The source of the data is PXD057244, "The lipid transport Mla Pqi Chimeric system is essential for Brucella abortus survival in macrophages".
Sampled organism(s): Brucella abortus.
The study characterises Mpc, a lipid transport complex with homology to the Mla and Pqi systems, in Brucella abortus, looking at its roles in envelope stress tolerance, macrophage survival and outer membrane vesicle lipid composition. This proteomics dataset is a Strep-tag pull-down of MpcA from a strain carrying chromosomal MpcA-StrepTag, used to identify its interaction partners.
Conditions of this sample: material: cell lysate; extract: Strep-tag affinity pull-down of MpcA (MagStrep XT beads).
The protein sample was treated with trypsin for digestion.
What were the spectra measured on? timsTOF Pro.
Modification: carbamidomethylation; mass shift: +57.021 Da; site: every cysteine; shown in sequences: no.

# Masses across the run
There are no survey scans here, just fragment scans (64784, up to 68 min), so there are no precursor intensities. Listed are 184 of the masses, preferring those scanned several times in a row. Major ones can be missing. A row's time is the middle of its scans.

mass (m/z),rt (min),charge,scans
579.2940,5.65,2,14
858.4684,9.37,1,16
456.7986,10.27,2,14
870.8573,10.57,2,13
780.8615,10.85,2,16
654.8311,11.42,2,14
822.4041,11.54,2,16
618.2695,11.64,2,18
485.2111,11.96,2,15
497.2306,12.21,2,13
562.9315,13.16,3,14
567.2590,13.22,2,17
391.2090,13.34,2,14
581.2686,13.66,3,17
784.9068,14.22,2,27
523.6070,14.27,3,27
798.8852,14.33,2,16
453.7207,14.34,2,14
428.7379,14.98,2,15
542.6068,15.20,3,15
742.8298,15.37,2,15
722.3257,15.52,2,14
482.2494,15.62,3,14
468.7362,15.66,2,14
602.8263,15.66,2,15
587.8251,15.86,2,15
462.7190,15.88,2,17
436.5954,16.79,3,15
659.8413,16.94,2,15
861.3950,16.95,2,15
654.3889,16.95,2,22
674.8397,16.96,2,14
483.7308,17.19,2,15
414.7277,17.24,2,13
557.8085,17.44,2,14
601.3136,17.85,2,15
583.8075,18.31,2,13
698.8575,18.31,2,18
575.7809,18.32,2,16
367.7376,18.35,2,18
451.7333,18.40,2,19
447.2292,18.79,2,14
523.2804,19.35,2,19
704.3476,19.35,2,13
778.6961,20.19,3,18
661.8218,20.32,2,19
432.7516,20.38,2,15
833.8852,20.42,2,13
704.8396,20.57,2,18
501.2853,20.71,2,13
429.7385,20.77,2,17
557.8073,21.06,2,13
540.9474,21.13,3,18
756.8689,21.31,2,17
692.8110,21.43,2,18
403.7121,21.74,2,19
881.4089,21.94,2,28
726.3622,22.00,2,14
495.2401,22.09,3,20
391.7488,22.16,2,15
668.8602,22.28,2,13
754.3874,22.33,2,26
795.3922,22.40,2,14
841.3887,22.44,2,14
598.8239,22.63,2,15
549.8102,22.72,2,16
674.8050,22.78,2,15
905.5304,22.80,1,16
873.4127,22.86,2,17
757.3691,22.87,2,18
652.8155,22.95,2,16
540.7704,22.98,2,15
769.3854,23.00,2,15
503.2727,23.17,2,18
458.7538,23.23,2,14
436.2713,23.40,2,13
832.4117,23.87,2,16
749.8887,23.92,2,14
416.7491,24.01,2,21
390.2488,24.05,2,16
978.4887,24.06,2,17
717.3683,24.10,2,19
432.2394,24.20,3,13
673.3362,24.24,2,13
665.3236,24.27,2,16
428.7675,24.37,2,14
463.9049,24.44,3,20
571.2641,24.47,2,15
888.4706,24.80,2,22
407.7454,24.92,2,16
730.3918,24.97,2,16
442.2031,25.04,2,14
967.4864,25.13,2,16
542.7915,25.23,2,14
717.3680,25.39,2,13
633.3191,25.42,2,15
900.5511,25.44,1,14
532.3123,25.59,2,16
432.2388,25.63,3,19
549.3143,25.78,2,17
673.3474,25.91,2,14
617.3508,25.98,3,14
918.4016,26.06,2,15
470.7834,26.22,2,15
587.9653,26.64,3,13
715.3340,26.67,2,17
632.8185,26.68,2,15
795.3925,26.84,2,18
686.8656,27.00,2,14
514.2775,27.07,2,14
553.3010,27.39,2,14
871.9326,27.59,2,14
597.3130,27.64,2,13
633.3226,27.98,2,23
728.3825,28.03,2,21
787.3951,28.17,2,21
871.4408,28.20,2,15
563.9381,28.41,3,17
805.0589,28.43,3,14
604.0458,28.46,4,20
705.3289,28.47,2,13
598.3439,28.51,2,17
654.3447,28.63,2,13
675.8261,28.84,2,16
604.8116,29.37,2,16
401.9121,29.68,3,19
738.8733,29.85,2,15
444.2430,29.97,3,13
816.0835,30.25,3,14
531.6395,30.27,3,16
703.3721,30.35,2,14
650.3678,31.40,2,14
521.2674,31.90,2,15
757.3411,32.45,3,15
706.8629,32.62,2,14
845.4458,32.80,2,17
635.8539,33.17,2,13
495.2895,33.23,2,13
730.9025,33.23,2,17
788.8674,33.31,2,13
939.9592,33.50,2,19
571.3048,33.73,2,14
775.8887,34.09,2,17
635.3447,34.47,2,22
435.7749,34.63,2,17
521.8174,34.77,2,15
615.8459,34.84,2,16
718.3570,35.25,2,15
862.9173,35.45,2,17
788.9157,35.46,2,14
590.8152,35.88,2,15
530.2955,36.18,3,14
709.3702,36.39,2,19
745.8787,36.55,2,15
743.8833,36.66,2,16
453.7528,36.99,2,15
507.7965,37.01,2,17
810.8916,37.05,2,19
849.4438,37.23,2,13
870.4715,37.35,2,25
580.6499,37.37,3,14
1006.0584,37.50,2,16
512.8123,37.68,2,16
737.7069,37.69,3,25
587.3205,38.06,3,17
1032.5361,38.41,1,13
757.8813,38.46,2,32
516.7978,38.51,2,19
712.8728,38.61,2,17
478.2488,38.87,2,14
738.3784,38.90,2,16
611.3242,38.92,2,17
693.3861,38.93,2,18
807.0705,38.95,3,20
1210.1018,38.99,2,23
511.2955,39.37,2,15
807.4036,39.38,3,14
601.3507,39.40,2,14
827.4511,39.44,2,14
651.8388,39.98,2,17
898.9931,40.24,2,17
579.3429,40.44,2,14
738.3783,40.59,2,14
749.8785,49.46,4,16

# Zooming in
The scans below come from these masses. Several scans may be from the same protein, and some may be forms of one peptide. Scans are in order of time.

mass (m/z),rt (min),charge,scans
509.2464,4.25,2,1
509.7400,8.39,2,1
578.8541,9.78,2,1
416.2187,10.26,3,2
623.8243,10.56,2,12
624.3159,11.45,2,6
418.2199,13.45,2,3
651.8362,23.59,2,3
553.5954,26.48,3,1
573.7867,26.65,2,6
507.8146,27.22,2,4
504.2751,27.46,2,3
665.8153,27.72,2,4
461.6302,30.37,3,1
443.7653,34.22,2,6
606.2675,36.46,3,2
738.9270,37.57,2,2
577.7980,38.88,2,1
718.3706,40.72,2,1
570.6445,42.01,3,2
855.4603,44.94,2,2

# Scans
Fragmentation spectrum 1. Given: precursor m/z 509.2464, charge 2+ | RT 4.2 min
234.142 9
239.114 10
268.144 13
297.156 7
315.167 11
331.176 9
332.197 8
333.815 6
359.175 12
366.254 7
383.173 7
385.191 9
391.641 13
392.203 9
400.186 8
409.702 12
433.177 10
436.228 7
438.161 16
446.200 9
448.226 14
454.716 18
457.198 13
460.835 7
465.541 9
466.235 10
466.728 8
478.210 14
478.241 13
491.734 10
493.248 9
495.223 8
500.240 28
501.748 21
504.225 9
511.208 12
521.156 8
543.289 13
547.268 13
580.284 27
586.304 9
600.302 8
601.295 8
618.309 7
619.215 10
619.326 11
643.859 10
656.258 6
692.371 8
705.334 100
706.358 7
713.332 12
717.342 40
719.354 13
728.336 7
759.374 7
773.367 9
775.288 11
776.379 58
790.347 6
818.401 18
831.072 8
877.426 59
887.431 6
Call: AQTHSFNGR - 0.98
Explained peaks:
- 359.18: y6++
- 409.70: y7++
- 493.25: y4+
- 500.24: p-H2O++
- 580.28: y5+
- 717.34: y6+
- 818.40: y7+

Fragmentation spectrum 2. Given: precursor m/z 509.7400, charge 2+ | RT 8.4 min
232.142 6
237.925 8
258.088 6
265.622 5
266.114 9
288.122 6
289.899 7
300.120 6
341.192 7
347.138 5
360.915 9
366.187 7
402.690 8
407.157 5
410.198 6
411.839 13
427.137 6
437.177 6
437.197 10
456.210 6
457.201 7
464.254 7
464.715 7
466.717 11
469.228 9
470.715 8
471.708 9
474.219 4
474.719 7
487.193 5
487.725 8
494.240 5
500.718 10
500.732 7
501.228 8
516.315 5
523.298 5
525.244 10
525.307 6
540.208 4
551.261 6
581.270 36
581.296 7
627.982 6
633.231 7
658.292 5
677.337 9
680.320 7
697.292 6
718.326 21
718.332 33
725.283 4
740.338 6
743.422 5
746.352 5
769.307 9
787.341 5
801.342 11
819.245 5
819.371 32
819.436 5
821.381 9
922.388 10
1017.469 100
Relative to scan 1, this peptide measures about 0.99 Da heavier. Shifted by that mass, divided by the ion's charge: that scan's y4+ to 494.24, y5+ to 581.27, y6+ to 718.33, y7+ to 819.37, y7++ to 410.20.
Call: AQTHSFN[+0.9840]GR - 0.95
Explained peaks:
- 232.14: y2+
- 407.16: int(SFN[+0.9840]G)
- 410.20: y7++
- 474.22: y8++
- 487.19: int(HSFN[+0.9840])
- 494.24: y4+
- 500.73: p-H2O++
- 501.23: p-NH3++
- 525.24: b5+
- 581.27: y5+
- 718.33: y6+
- 787.34: b7+
- 819.37: y7+

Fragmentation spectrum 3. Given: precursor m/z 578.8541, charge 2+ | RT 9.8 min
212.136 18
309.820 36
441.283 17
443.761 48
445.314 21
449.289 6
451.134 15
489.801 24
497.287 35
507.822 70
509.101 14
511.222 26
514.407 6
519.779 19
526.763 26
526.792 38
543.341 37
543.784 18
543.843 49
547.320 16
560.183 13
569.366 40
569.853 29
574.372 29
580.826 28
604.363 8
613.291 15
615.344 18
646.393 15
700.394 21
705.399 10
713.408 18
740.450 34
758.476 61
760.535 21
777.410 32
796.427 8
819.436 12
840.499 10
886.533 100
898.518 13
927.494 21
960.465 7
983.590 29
Call: AAKQLAEKGLK - 0.99
Explained peaks:
- 441.28: int(AKQL)
- 445.31: y4+
- 497.29: b10-NH3++
- 507.82: y9++
- 543.34: y10++
- 543.84: y10++ M+1
- 569.85: p-H2O++
- 758.48: y7+
- 840.50: b8+
- 886.53: y8+

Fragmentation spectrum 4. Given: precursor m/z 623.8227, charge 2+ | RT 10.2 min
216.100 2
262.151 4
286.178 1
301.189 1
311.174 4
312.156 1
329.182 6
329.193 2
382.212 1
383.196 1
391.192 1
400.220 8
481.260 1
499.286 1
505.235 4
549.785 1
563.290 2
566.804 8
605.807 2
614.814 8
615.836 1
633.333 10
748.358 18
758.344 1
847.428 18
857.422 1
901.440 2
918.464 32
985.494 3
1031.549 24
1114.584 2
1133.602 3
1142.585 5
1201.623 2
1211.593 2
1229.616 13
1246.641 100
Call: NTLAVDKNESR - 0.99
Explained peaks:
- 216.10: b2+
- 262.15: y2+
- 286.18: int(TLA)
- 301.19: a3+
- 311.17: b3-H2O+
- 312.16: b3-NH3+
- 329.18: b3+
- 382.21: b4-H2O+
- 383.20: b4-NH3+
- 391.19: y3+
- 400.22: b4+
- 499.29: b5+
- 505.24: y4+
- 566.80: y10++
- 614.81: p-H2O++
- 633.33: y5+
- 748.36: y6+
- 847.43: y7+
- 901.44: y8-NH3+
- 918.46: y8+
- 985.49: b9+
- 1031.55: y9+
- 1114.58: y10-H2O+
- 1246.64: p+

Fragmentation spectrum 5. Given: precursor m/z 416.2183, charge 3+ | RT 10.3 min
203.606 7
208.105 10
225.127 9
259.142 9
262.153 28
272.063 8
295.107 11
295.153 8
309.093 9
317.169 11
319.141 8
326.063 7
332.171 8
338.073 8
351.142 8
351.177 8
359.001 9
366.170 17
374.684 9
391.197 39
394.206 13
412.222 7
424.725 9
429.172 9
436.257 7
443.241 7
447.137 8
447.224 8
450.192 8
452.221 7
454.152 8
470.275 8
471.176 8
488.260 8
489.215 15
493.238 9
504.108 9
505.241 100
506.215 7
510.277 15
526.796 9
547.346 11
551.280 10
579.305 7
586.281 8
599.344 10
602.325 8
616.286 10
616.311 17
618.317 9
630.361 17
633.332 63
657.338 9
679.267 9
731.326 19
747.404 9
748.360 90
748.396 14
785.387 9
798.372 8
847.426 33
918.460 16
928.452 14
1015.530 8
The same neutral mass as scan 4, at another charge and at about the same time. Shared peaks include scan 4's y2+, y3+, y4+, y5+, y6+, y7+ and y8+.
Call: NTLAVDKNESR - 0.99
Explained peaks:
- 262.15: y2+
- 317.17: y5++
- 366.17: y6-NH3++
- 374.68: y6++
- 391.20: y3+
- 505.24: y4+
- 616.31: y5-NH3+
- 633.33: y5+
- 731.33: y6-NH3+
- 748.36: y6+
- 847.43: y7+
- 918.46: y8+

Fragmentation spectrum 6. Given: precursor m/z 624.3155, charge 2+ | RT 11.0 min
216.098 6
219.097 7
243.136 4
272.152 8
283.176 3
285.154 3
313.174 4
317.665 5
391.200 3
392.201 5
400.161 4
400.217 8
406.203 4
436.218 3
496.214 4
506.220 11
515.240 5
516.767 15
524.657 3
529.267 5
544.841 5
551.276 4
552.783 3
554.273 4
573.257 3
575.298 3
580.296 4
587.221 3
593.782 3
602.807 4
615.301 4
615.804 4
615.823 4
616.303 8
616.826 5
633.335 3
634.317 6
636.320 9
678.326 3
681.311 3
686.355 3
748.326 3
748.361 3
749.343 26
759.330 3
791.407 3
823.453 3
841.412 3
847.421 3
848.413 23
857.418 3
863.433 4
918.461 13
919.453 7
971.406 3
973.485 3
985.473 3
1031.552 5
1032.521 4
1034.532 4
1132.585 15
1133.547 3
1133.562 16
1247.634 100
Compared with scan 5, the neutral mass is about 0.98 Da heavier. Recurring here: that scan's y3+. Moved by the same mass, divided by the ion's charge: that scan's y4+ to 506.22, y5+ to 634.32, y5++ to 317.67, y6+ to 749.34, y7+ to 848.41.
Call: NTLAVDKN[+0.9840]ESR - 0.98
Explained peaks:
- 216.10: b2+
- 317.67: y5++
- 391.20: y3+
- 400.22: b4+
- 506.22: y4+
- 516.77: y9++
- 615.30: p-H2O++
- 615.80: p-NH3++
- 616.30: y5-H2O+
- 634.32: y5+
- 749.34: y6+
- 848.41: y7+
- 919.45: y8+
- 1032.52: y9+
- 1133.56: y10+

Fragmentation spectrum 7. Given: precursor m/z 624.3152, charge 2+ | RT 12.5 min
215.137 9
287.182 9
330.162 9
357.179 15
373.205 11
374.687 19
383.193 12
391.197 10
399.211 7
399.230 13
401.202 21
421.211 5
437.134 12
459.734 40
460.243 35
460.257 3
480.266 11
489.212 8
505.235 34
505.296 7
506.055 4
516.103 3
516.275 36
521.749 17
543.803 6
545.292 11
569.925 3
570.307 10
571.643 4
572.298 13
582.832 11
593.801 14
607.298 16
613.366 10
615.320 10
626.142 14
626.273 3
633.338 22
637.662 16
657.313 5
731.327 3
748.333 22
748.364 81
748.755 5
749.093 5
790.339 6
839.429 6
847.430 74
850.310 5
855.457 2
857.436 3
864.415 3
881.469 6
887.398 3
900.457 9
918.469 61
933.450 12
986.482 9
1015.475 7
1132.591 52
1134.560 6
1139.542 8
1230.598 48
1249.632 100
Relative to scan 5, this peptide measures about 0.98 Da heavier. Shared peaks include scan 5's y3+, y4+, y5+, y6+, y6++, y7+ and y8+.
Call: N[+0.9840]TLAVDKNESR - 0.99
Explained peaks:
- 215.14: int(TL)
- 330.16: b3+
- 374.69: y6++
- 383.19: b4-H2O+
- 391.20: y3+
- 401.20: b4+
- 459.73: y8++
- 505.24: y4+
- 516.28: y9++
- 615.32: p-H2O++
- 633.34: y5+
- 731.33: y6-NH3+
- 748.36: y6+
- 839.43: b8-H2O+
- 847.43: y7+
- 857.44: b8+
- 900.46: y8-H2O+
- 918.47: y8+
- 986.48: b9+
- 1132.59: y10+

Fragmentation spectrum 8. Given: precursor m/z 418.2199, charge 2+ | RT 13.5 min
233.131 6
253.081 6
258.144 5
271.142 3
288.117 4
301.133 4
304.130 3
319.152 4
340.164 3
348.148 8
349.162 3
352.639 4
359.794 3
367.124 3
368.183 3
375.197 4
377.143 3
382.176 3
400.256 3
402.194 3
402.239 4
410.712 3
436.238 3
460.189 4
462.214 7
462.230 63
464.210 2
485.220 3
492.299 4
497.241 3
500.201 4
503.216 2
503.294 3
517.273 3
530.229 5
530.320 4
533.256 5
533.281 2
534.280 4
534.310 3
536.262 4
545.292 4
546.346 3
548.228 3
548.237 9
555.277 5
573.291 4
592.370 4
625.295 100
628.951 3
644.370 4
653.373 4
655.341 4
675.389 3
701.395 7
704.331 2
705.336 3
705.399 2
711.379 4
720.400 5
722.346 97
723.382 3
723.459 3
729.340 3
Call: IPYSAER - 0.95
Explained peaks:
- 288.12: int(SAE)
- 375.20: y3+
- 462.23: y4+
- 548.24: int(PYSAE)
- 625.30: y5+
- 704.33: y6-H2O+
- 722.35: y6+

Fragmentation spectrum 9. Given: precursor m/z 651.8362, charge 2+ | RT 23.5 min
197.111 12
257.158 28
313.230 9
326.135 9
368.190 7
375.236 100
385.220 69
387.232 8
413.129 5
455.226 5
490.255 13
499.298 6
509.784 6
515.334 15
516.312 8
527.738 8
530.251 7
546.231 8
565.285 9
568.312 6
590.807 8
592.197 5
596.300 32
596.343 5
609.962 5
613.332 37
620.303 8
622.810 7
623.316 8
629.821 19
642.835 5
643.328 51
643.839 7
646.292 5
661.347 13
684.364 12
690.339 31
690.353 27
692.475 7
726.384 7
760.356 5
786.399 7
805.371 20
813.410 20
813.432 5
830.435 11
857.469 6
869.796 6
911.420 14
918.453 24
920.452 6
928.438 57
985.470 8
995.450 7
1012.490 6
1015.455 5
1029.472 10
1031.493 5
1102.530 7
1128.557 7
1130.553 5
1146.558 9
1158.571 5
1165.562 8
Call: RLDLDAEDTVR - 0.99
Explained peaks:
- 257.16: y2-NH3+
- 368.19: b3-NH3+
- 375.24: y3+
- 385.22: b3+
- 490.26: y4+
- 596.30: b5-NH3+
- 613.33: b5+
- 642.84: p-H2O++
- 643.33: p-NH3++
- 684.36: b6+
- 690.34: y6+
- 805.37: y7+
- 813.41: b7+
- 911.42: b8-NH3+
- 918.45: y8+
- 928.44: b8+
- 1015.46: y9-H2O+
- 1029.47: b9+
- 1128.56: b10+
- 1146.56: y10+

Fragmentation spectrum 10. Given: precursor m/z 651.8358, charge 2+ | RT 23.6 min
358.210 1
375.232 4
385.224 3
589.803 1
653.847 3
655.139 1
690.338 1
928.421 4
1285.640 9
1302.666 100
The same precursor as scan 9 and at about the same time. Recurring here: scan 9's b3+, b8+, y3+ and y6+.
Call: RLDLDAEDTVR - 0.70
Explained peaks:
- 358.21: y3-NH3+
- 375.23: y3+
- 385.22: b3+
- 690.34: y6+
- 928.42: b8+
- 1302.67: p+

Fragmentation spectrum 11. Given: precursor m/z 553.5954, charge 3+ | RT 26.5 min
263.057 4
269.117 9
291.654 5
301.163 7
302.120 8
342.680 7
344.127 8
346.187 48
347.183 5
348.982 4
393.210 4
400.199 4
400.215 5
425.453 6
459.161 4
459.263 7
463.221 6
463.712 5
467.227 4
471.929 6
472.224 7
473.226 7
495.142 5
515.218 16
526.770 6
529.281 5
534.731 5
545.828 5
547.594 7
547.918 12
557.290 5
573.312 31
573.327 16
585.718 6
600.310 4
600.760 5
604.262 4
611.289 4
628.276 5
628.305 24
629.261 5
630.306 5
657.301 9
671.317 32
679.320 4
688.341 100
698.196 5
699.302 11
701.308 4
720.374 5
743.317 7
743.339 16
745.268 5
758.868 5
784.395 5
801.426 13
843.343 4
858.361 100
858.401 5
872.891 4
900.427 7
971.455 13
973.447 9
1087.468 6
Call: DGRGEIDDIDNLGNR - 0.99
Explained peaks:
- 301.16: a3+
- 346.19: y3+
- 459.26: y4+
- 515.22: b5+
- 534.73: b10-H2O++
- 547.59: p-H2O+++
- 547.92: p-NH3+++
- 573.31: y5+
- 600.31: a6+
- 600.76: b11++
- 611.29: b6-NH3+
- 628.31: b6+
- 657.30: b12++
- 671.32: y6-NH3+
- 688.34: y6+
- 743.34: b7+
- 784.40: y7-NH3+
- 801.43: y7+
- 858.36: b8+
- 971.46: b9+

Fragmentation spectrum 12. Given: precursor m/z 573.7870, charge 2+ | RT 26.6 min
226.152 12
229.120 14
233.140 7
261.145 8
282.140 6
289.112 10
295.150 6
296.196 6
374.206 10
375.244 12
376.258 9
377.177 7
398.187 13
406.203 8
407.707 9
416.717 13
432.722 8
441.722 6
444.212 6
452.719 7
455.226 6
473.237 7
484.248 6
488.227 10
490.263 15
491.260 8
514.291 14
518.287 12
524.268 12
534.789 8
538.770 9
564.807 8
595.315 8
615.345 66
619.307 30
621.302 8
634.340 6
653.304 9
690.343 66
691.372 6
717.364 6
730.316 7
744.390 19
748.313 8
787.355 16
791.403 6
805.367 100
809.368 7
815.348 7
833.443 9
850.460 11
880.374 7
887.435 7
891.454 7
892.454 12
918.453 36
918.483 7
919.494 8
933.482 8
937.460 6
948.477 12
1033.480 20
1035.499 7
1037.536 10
Relative to scan 9, this peptide measures about 156.10 Da lighter. The peaks in common include scan 9's y4+, y6+, y7+ and y8+. Shifted by that mass: scan 9's b3+ to 229.12 (b2+ here).
Call: LDLDAEDTVR - 0.99
Explained peaks:
- 229.12: b2+
- 473.24: y4-NH3+
- 490.26: y4+
- 619.31: y5+
- 690.34: y6+
- 787.36: y7-H2O+
- 805.37: y7+
- 918.45: y8+
- 1033.48: y9+
Further peaks fit a co-eluting peptide: EAGFEPTLER [z=2] - y5+ 615.35, y6+ 744.39, y7+ 891.45, y8+ 948.48

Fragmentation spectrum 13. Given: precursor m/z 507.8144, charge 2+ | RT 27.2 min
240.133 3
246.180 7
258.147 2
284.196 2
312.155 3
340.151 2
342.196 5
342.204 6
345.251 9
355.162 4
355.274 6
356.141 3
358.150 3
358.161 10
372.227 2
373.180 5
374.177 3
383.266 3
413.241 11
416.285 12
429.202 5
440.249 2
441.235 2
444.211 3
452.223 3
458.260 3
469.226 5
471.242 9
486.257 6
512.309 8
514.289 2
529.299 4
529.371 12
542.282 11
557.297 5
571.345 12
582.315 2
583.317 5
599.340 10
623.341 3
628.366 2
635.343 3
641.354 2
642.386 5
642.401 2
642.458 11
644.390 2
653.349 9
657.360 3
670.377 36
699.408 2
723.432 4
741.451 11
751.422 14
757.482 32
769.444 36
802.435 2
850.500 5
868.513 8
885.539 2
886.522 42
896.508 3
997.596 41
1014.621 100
Call: KEDILAVVK - 0.99
Explained peaks:
- 240.13: b2-H2O+
- 246.18: y2+
- 258.15: b2+
- 284.20: int(LAV)
- 340.15: int(EDI-H2O)
- 342.20: int(DIL)
- 345.25: y3+
- 355.16: b3-H2O+
- 356.14: b3-NH3+
- 358.16: int(EDI)
- 383.27: int(LAVV)
- 413.24: int(DILA)
- 416.29: y4+
- 458.26: a4+
- 469.23: b4-NH3+
- 471.24: int(EDIL)
- 486.26: b4+
- 529.37: y5+
- 571.35: a5+
- 582.32: b5-NH3+
- 599.34: b5+
- 642.39: a6+
- 642.46: y6+
- 653.35: b6-NH3+
- 670.38: b6+
- 741.45: a7+
- 757.48: y7+
- 769.44: b7+
- 850.50: b8-H2O+
- 868.51: b8+
- 886.52: y8+
- 1014.62: p+

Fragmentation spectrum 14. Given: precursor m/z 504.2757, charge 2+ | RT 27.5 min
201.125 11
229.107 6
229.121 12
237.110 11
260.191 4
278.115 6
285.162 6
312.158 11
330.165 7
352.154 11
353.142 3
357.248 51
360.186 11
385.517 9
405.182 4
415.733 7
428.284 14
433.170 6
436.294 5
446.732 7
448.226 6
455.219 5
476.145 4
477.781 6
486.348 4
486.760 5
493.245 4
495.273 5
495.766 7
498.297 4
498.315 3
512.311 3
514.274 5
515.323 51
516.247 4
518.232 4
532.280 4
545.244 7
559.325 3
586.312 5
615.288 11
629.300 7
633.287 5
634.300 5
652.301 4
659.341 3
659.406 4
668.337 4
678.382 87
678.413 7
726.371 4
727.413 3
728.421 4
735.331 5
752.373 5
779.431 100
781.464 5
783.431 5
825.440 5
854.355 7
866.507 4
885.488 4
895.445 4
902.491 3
Call: DLTYSAPLK - 0.99
Explained peaks:
- 201.13: a2+
- 229.12: b2+
- 312.16: b3-H2O+
- 330.17: b3+
- 357.25: y3+
- 428.28: y4+
- 495.27: p-H2O++
- 495.77: p-NH3++
- 498.30: y5-NH3+
- 515.32: y5+
- 633.29: b6-H2O+
- 678.38: y6+
- 779.43: y7+

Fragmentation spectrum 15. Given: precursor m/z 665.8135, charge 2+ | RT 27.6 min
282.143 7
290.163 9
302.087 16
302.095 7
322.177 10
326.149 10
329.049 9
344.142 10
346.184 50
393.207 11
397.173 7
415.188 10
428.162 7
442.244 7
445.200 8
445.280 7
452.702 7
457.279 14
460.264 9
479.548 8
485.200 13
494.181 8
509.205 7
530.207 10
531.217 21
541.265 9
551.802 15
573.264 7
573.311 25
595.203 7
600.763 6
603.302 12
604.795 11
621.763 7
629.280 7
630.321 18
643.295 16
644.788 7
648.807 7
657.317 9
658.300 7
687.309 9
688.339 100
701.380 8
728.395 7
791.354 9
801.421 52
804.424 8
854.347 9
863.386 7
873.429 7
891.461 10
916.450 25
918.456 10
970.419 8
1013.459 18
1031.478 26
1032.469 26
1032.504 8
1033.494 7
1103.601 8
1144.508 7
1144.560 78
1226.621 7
Against scan 11, this peptide measures about 328.15 Da lighter. Shared peaks include scan 11's y3+, y5+, y6+ and y7+. Shifted by that mass: that scan's b7+ to 415.19 (b4+ here), b8+ to 530.21 (b5+ here), b9+ to 643.30 (b6+ here).
Call: GEIDDIDNLGNR - 0.99
Explained peaks:
- 282.14: b3-H2O+
- 346.18: y3+
- 397.17: b4-H2O+
- 415.19: b4+
- 442.24: y4-NH3+
- 530.21: b5+
- 573.31: y5+
- 643.30: b6+
- 688.34: y6+
- 801.42: y7+
- 854.35: b8-H2O+
- 916.45: y8+
- 1013.46: y9-H2O+
- 1031.48: y9+
- 1144.56: y10+
Further peaks fit a co-eluting peptide: NNPLYVGDPGVGK [z=2] - b3+ 326.15, y5+ 457.28, y8+ 728.40, y9+ 891.46

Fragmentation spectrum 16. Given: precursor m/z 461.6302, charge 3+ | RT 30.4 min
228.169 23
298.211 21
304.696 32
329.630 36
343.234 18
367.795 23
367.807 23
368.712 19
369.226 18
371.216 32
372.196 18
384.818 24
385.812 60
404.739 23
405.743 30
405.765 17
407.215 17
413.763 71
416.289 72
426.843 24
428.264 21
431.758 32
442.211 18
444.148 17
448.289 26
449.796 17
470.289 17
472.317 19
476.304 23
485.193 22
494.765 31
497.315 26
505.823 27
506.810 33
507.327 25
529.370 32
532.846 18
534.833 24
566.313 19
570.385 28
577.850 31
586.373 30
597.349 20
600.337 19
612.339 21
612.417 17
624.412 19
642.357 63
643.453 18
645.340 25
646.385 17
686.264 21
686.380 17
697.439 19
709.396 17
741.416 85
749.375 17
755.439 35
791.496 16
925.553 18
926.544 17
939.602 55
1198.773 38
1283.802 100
Call: VLRKEDILAVVK - 0.90
Explained peaks:
- 228.17: y2-H2O+
- 304.70: b5-H2O++
- 371.22: b6++
- 416.29: y4+
- 529.37: y5+
- 1283.80: y11+

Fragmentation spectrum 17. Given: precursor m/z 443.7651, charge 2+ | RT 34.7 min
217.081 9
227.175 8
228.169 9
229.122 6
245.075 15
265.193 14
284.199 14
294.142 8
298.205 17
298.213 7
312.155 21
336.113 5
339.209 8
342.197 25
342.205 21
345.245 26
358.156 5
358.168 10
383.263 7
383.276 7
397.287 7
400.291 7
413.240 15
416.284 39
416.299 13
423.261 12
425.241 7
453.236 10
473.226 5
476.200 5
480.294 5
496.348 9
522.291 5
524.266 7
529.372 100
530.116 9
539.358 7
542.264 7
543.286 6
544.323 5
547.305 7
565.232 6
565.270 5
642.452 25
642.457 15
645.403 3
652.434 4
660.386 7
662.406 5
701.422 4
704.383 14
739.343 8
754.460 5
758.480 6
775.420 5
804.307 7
Relative to scan 13, this peptide measures about 128.10 Da lighter. Shared peaks include that scan's y3+, y4+, y5+ and y6+. Moved by the same mass: scan 13's b4+ to 358.16 (b3+ here).
Call: EDILAVVK - 0.99
Explained peaks:
- 217.08: a2+
- 228.17: y2-H2O+
- 245.08: b2+
- 265.19: y5++
- 298.21: int(ILA)
- 345.25: y3+
- 358.16: b3+
- 383.26: int(LAVV)
- 413.24: int(DILA)
- 416.28: y4+
- 453.24: b4-H2O+
- 524.27: b5-H2O+
- 529.37: y5+
- 642.46: y6+

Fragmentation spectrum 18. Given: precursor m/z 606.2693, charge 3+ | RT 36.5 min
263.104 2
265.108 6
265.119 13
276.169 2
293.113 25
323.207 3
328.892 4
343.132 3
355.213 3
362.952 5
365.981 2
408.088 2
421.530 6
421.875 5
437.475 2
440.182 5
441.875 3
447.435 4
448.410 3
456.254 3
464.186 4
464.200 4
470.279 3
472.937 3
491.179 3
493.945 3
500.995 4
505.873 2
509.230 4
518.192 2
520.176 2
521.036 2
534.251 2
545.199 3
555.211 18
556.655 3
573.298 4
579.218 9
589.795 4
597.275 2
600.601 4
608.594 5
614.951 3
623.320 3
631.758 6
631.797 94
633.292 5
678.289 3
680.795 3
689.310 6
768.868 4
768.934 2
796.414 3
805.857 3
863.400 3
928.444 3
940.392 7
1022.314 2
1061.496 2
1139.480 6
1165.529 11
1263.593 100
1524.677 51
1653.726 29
Call: YEFDPPKFDVDECR - 0.99
Explained peaks:
- 263.10: int(FD)
- 265.12: a2+
- 276.17: int(KF)
- 293.11: b2+
- 323.21: int(PPK)
- 440.18: b3+
- 464.19: y3+
- 470.28: int(PPKF)
- 555.21: b4+
- 579.22: y4+
- 600.60: p-NH3+++
- 631.80: y10++
- 678.29: y5+
- 680.80: y11-NH3++
- 689.31: y11++
- 940.39: y7+
- 1165.53: y9+
- 1524.68: y12+
- 1653.73: y13+

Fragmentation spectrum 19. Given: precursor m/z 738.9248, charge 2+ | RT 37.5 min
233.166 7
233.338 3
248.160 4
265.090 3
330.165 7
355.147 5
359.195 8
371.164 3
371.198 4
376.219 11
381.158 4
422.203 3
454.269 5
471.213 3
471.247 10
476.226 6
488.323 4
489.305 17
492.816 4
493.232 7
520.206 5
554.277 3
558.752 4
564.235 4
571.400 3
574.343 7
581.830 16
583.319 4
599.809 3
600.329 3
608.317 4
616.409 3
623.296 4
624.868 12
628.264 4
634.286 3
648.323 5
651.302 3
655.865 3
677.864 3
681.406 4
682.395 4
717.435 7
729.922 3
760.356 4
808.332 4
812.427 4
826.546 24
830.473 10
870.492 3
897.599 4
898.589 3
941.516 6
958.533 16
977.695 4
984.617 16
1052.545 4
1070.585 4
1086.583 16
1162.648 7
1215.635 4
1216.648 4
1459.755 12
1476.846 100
Against scan 14, this peptide measures about 469.30 Da heavier. The peaks in common include that scan's b3+. Moved by the same mass: scan 14's y3+ to 826.55 (y7+ here), y4+ to 897.60 (y8+ here), y5+ to 984.62 (y9+ here).
Call: DLTYSAPLKVTLR - 0.99
Explained peaks:
- 330.17: b3+
- 488.32: y4+
- 492.82: y9++
- 493.23: b4+
- 574.34: y10++
- 616.41: y5+
- 624.87: y11++
- 651.30: b6+
- 681.41: y12++
- 729.92: p-H2O++
- 826.55: y7+
- 897.60: y8+
- 984.62: y9+
- 1070.59: b10-H2O+
- 1476.85: p+
Further peaks fit a co-eluting peptide: FLEQQNQVLQTK [z=2] - y2+ 248.16, y3+ 376.22, y4+ 489.31, b6+ 760.36, y7+ 830.47, y8+ 958.53, y9+ 1086.58, y10+ 1215.64

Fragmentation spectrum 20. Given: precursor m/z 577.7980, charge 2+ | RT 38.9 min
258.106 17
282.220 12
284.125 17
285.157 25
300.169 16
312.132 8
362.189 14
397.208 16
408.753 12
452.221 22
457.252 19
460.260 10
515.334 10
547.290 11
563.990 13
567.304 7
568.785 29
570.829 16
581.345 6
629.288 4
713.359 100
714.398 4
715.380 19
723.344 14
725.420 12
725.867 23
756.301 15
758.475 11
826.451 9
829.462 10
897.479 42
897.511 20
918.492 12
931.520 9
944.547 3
Call: QEALFDIYR - 0.90
Explained peaks:
- 258.11: b2+
- 568.79: p-H2O++
- 713.36: y5+
- 826.45: y6+
- 897.48: y7+

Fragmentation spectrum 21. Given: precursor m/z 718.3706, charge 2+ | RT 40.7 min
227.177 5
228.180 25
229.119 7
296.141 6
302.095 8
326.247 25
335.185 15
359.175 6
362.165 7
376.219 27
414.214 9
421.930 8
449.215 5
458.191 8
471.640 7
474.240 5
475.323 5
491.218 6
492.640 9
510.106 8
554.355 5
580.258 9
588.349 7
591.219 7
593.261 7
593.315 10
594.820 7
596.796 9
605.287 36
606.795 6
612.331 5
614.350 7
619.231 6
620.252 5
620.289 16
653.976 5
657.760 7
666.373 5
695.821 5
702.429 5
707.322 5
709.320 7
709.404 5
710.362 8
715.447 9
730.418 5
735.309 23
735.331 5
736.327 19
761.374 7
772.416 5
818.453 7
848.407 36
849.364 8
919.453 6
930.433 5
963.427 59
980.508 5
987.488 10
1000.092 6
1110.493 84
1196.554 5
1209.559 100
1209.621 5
Call: LIVFDIDEDTGAK - 0.99
Explained peaks:
- 227.18: b2+
- 229.12: int(DI)
- 326.25: b3+
- 376.22: y4+
- 491.22: int(FDID)
- 588.35: b5+
- 605.29: y11++
- 620.29: y6+
- 735.31: y7+
- 848.41: y8+
- 963.43: y9+
- 1110.49: y10+
- 1209.56: y11+

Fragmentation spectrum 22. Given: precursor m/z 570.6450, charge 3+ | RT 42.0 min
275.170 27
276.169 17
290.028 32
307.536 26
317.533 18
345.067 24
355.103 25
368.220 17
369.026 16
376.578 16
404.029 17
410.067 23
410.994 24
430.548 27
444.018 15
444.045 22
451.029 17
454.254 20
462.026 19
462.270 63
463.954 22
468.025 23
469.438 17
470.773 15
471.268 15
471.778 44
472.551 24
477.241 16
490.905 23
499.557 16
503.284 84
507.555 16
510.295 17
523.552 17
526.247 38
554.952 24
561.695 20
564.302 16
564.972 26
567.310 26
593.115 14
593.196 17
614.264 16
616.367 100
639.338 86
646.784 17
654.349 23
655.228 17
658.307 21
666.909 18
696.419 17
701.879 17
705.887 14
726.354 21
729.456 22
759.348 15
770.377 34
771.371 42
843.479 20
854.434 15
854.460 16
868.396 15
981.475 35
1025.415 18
Call: IPEVAEMPNLIEVQK - 0.99
Explained peaks:
- 275.17: y2+
- 462.27: y8-NH3++
- 470.77: y8++
- 503.28: y4+
- 510.30: b5+
- 564.97: p-NH3+++
- 616.37: y5+
- 639.34: b6+
- 729.46: y6+
- 770.38: b7+
- 981.48: b9+

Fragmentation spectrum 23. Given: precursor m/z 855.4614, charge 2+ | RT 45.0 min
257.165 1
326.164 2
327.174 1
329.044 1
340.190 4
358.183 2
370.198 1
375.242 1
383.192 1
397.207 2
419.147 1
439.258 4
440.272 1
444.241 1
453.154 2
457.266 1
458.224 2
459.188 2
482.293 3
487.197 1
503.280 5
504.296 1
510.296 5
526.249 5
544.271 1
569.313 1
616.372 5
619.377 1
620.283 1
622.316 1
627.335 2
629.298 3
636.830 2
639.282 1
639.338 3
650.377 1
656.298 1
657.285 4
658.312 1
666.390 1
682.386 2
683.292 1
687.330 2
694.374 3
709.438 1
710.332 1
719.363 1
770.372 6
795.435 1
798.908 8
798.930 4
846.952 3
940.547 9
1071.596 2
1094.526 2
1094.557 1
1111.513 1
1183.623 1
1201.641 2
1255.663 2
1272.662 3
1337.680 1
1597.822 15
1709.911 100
Same neutral mass as scan 22, at another charge, but 3 min later. The peaks in common include scan 22's b5+, b6+, b7+, y4+ and y5+.
Call: IPEVAEMPNLIEVQK - 0.99
Explained peaks:
- 340.19: b3+
- 397.21: int(PEVA)
- 439.26: b4+
- 503.28: y4+
- 510.30: b5+
- 616.37: y5+
- 627.34: y11-H2O++
- 639.34: b6+
- 666.39: int(PNLIEV)
- 770.37: b7+
- 798.91: y14++
- 846.95: p-NH3++
- 940.55: y8+
- 1071.60: y9+
- 1094.56: b10+
- 1183.62: y10-NH3+

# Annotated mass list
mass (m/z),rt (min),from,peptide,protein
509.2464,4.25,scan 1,AQTHSFNGR,rpoB
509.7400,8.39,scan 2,AQTHSFN[+0.9840]GR,rpoB
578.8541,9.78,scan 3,AAKQLAEKGLK,rpoB
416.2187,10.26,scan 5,NTLAVDKNESR,rpoB
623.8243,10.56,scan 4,NTLAVDKNESR,rpoB
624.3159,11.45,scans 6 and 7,N[+0.9840]TLAVDKNESR,rpoB
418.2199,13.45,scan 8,IPYSAER,rpoB
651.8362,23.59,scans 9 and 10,RLDLDAEDTVR,rpoB
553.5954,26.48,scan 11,DGRGEIDDIDNLGNR,rpoB
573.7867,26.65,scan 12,LDLDAEDTVR,rpoB
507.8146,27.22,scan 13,KEDILAVVK,rpoB
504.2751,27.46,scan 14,DLTYSAPLK,rpoB
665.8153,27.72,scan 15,GEIDDIDNLGNR,rpoB
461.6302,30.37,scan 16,VLRKEDILAVVK,rpoB
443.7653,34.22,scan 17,EDILAVVK,rpoB
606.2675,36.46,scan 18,YEFDPPKFDVDECR,rpoB
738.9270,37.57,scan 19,DLTYSAPLKVTLR,rpoB
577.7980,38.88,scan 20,QEALFDIYR,rpoB
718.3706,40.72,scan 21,LIVFDIDEDTGAK,rpoB
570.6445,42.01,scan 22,IPEVAEMPNLIEVQK,rpoB
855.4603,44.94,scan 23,IPEVAEMPNLIEVQK,rpoB

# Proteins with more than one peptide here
- Scans 1, 2, 3, 4, 5, 6, 7, 8, 9, 11, 12, 13, 14, 15, 16, 17, 18, 19, 20, 21, 22 and 23: 17 peptides of DNA-directed RNA polymerase subunit beta (rpoB, Q57CP8). These scans cover residues 2-10, 20-34, 79-92, 95-120, 247-253, 283-293, 359-378, 418-440 and 447-461 of its 1377 residues. Scan 10 may belong here too.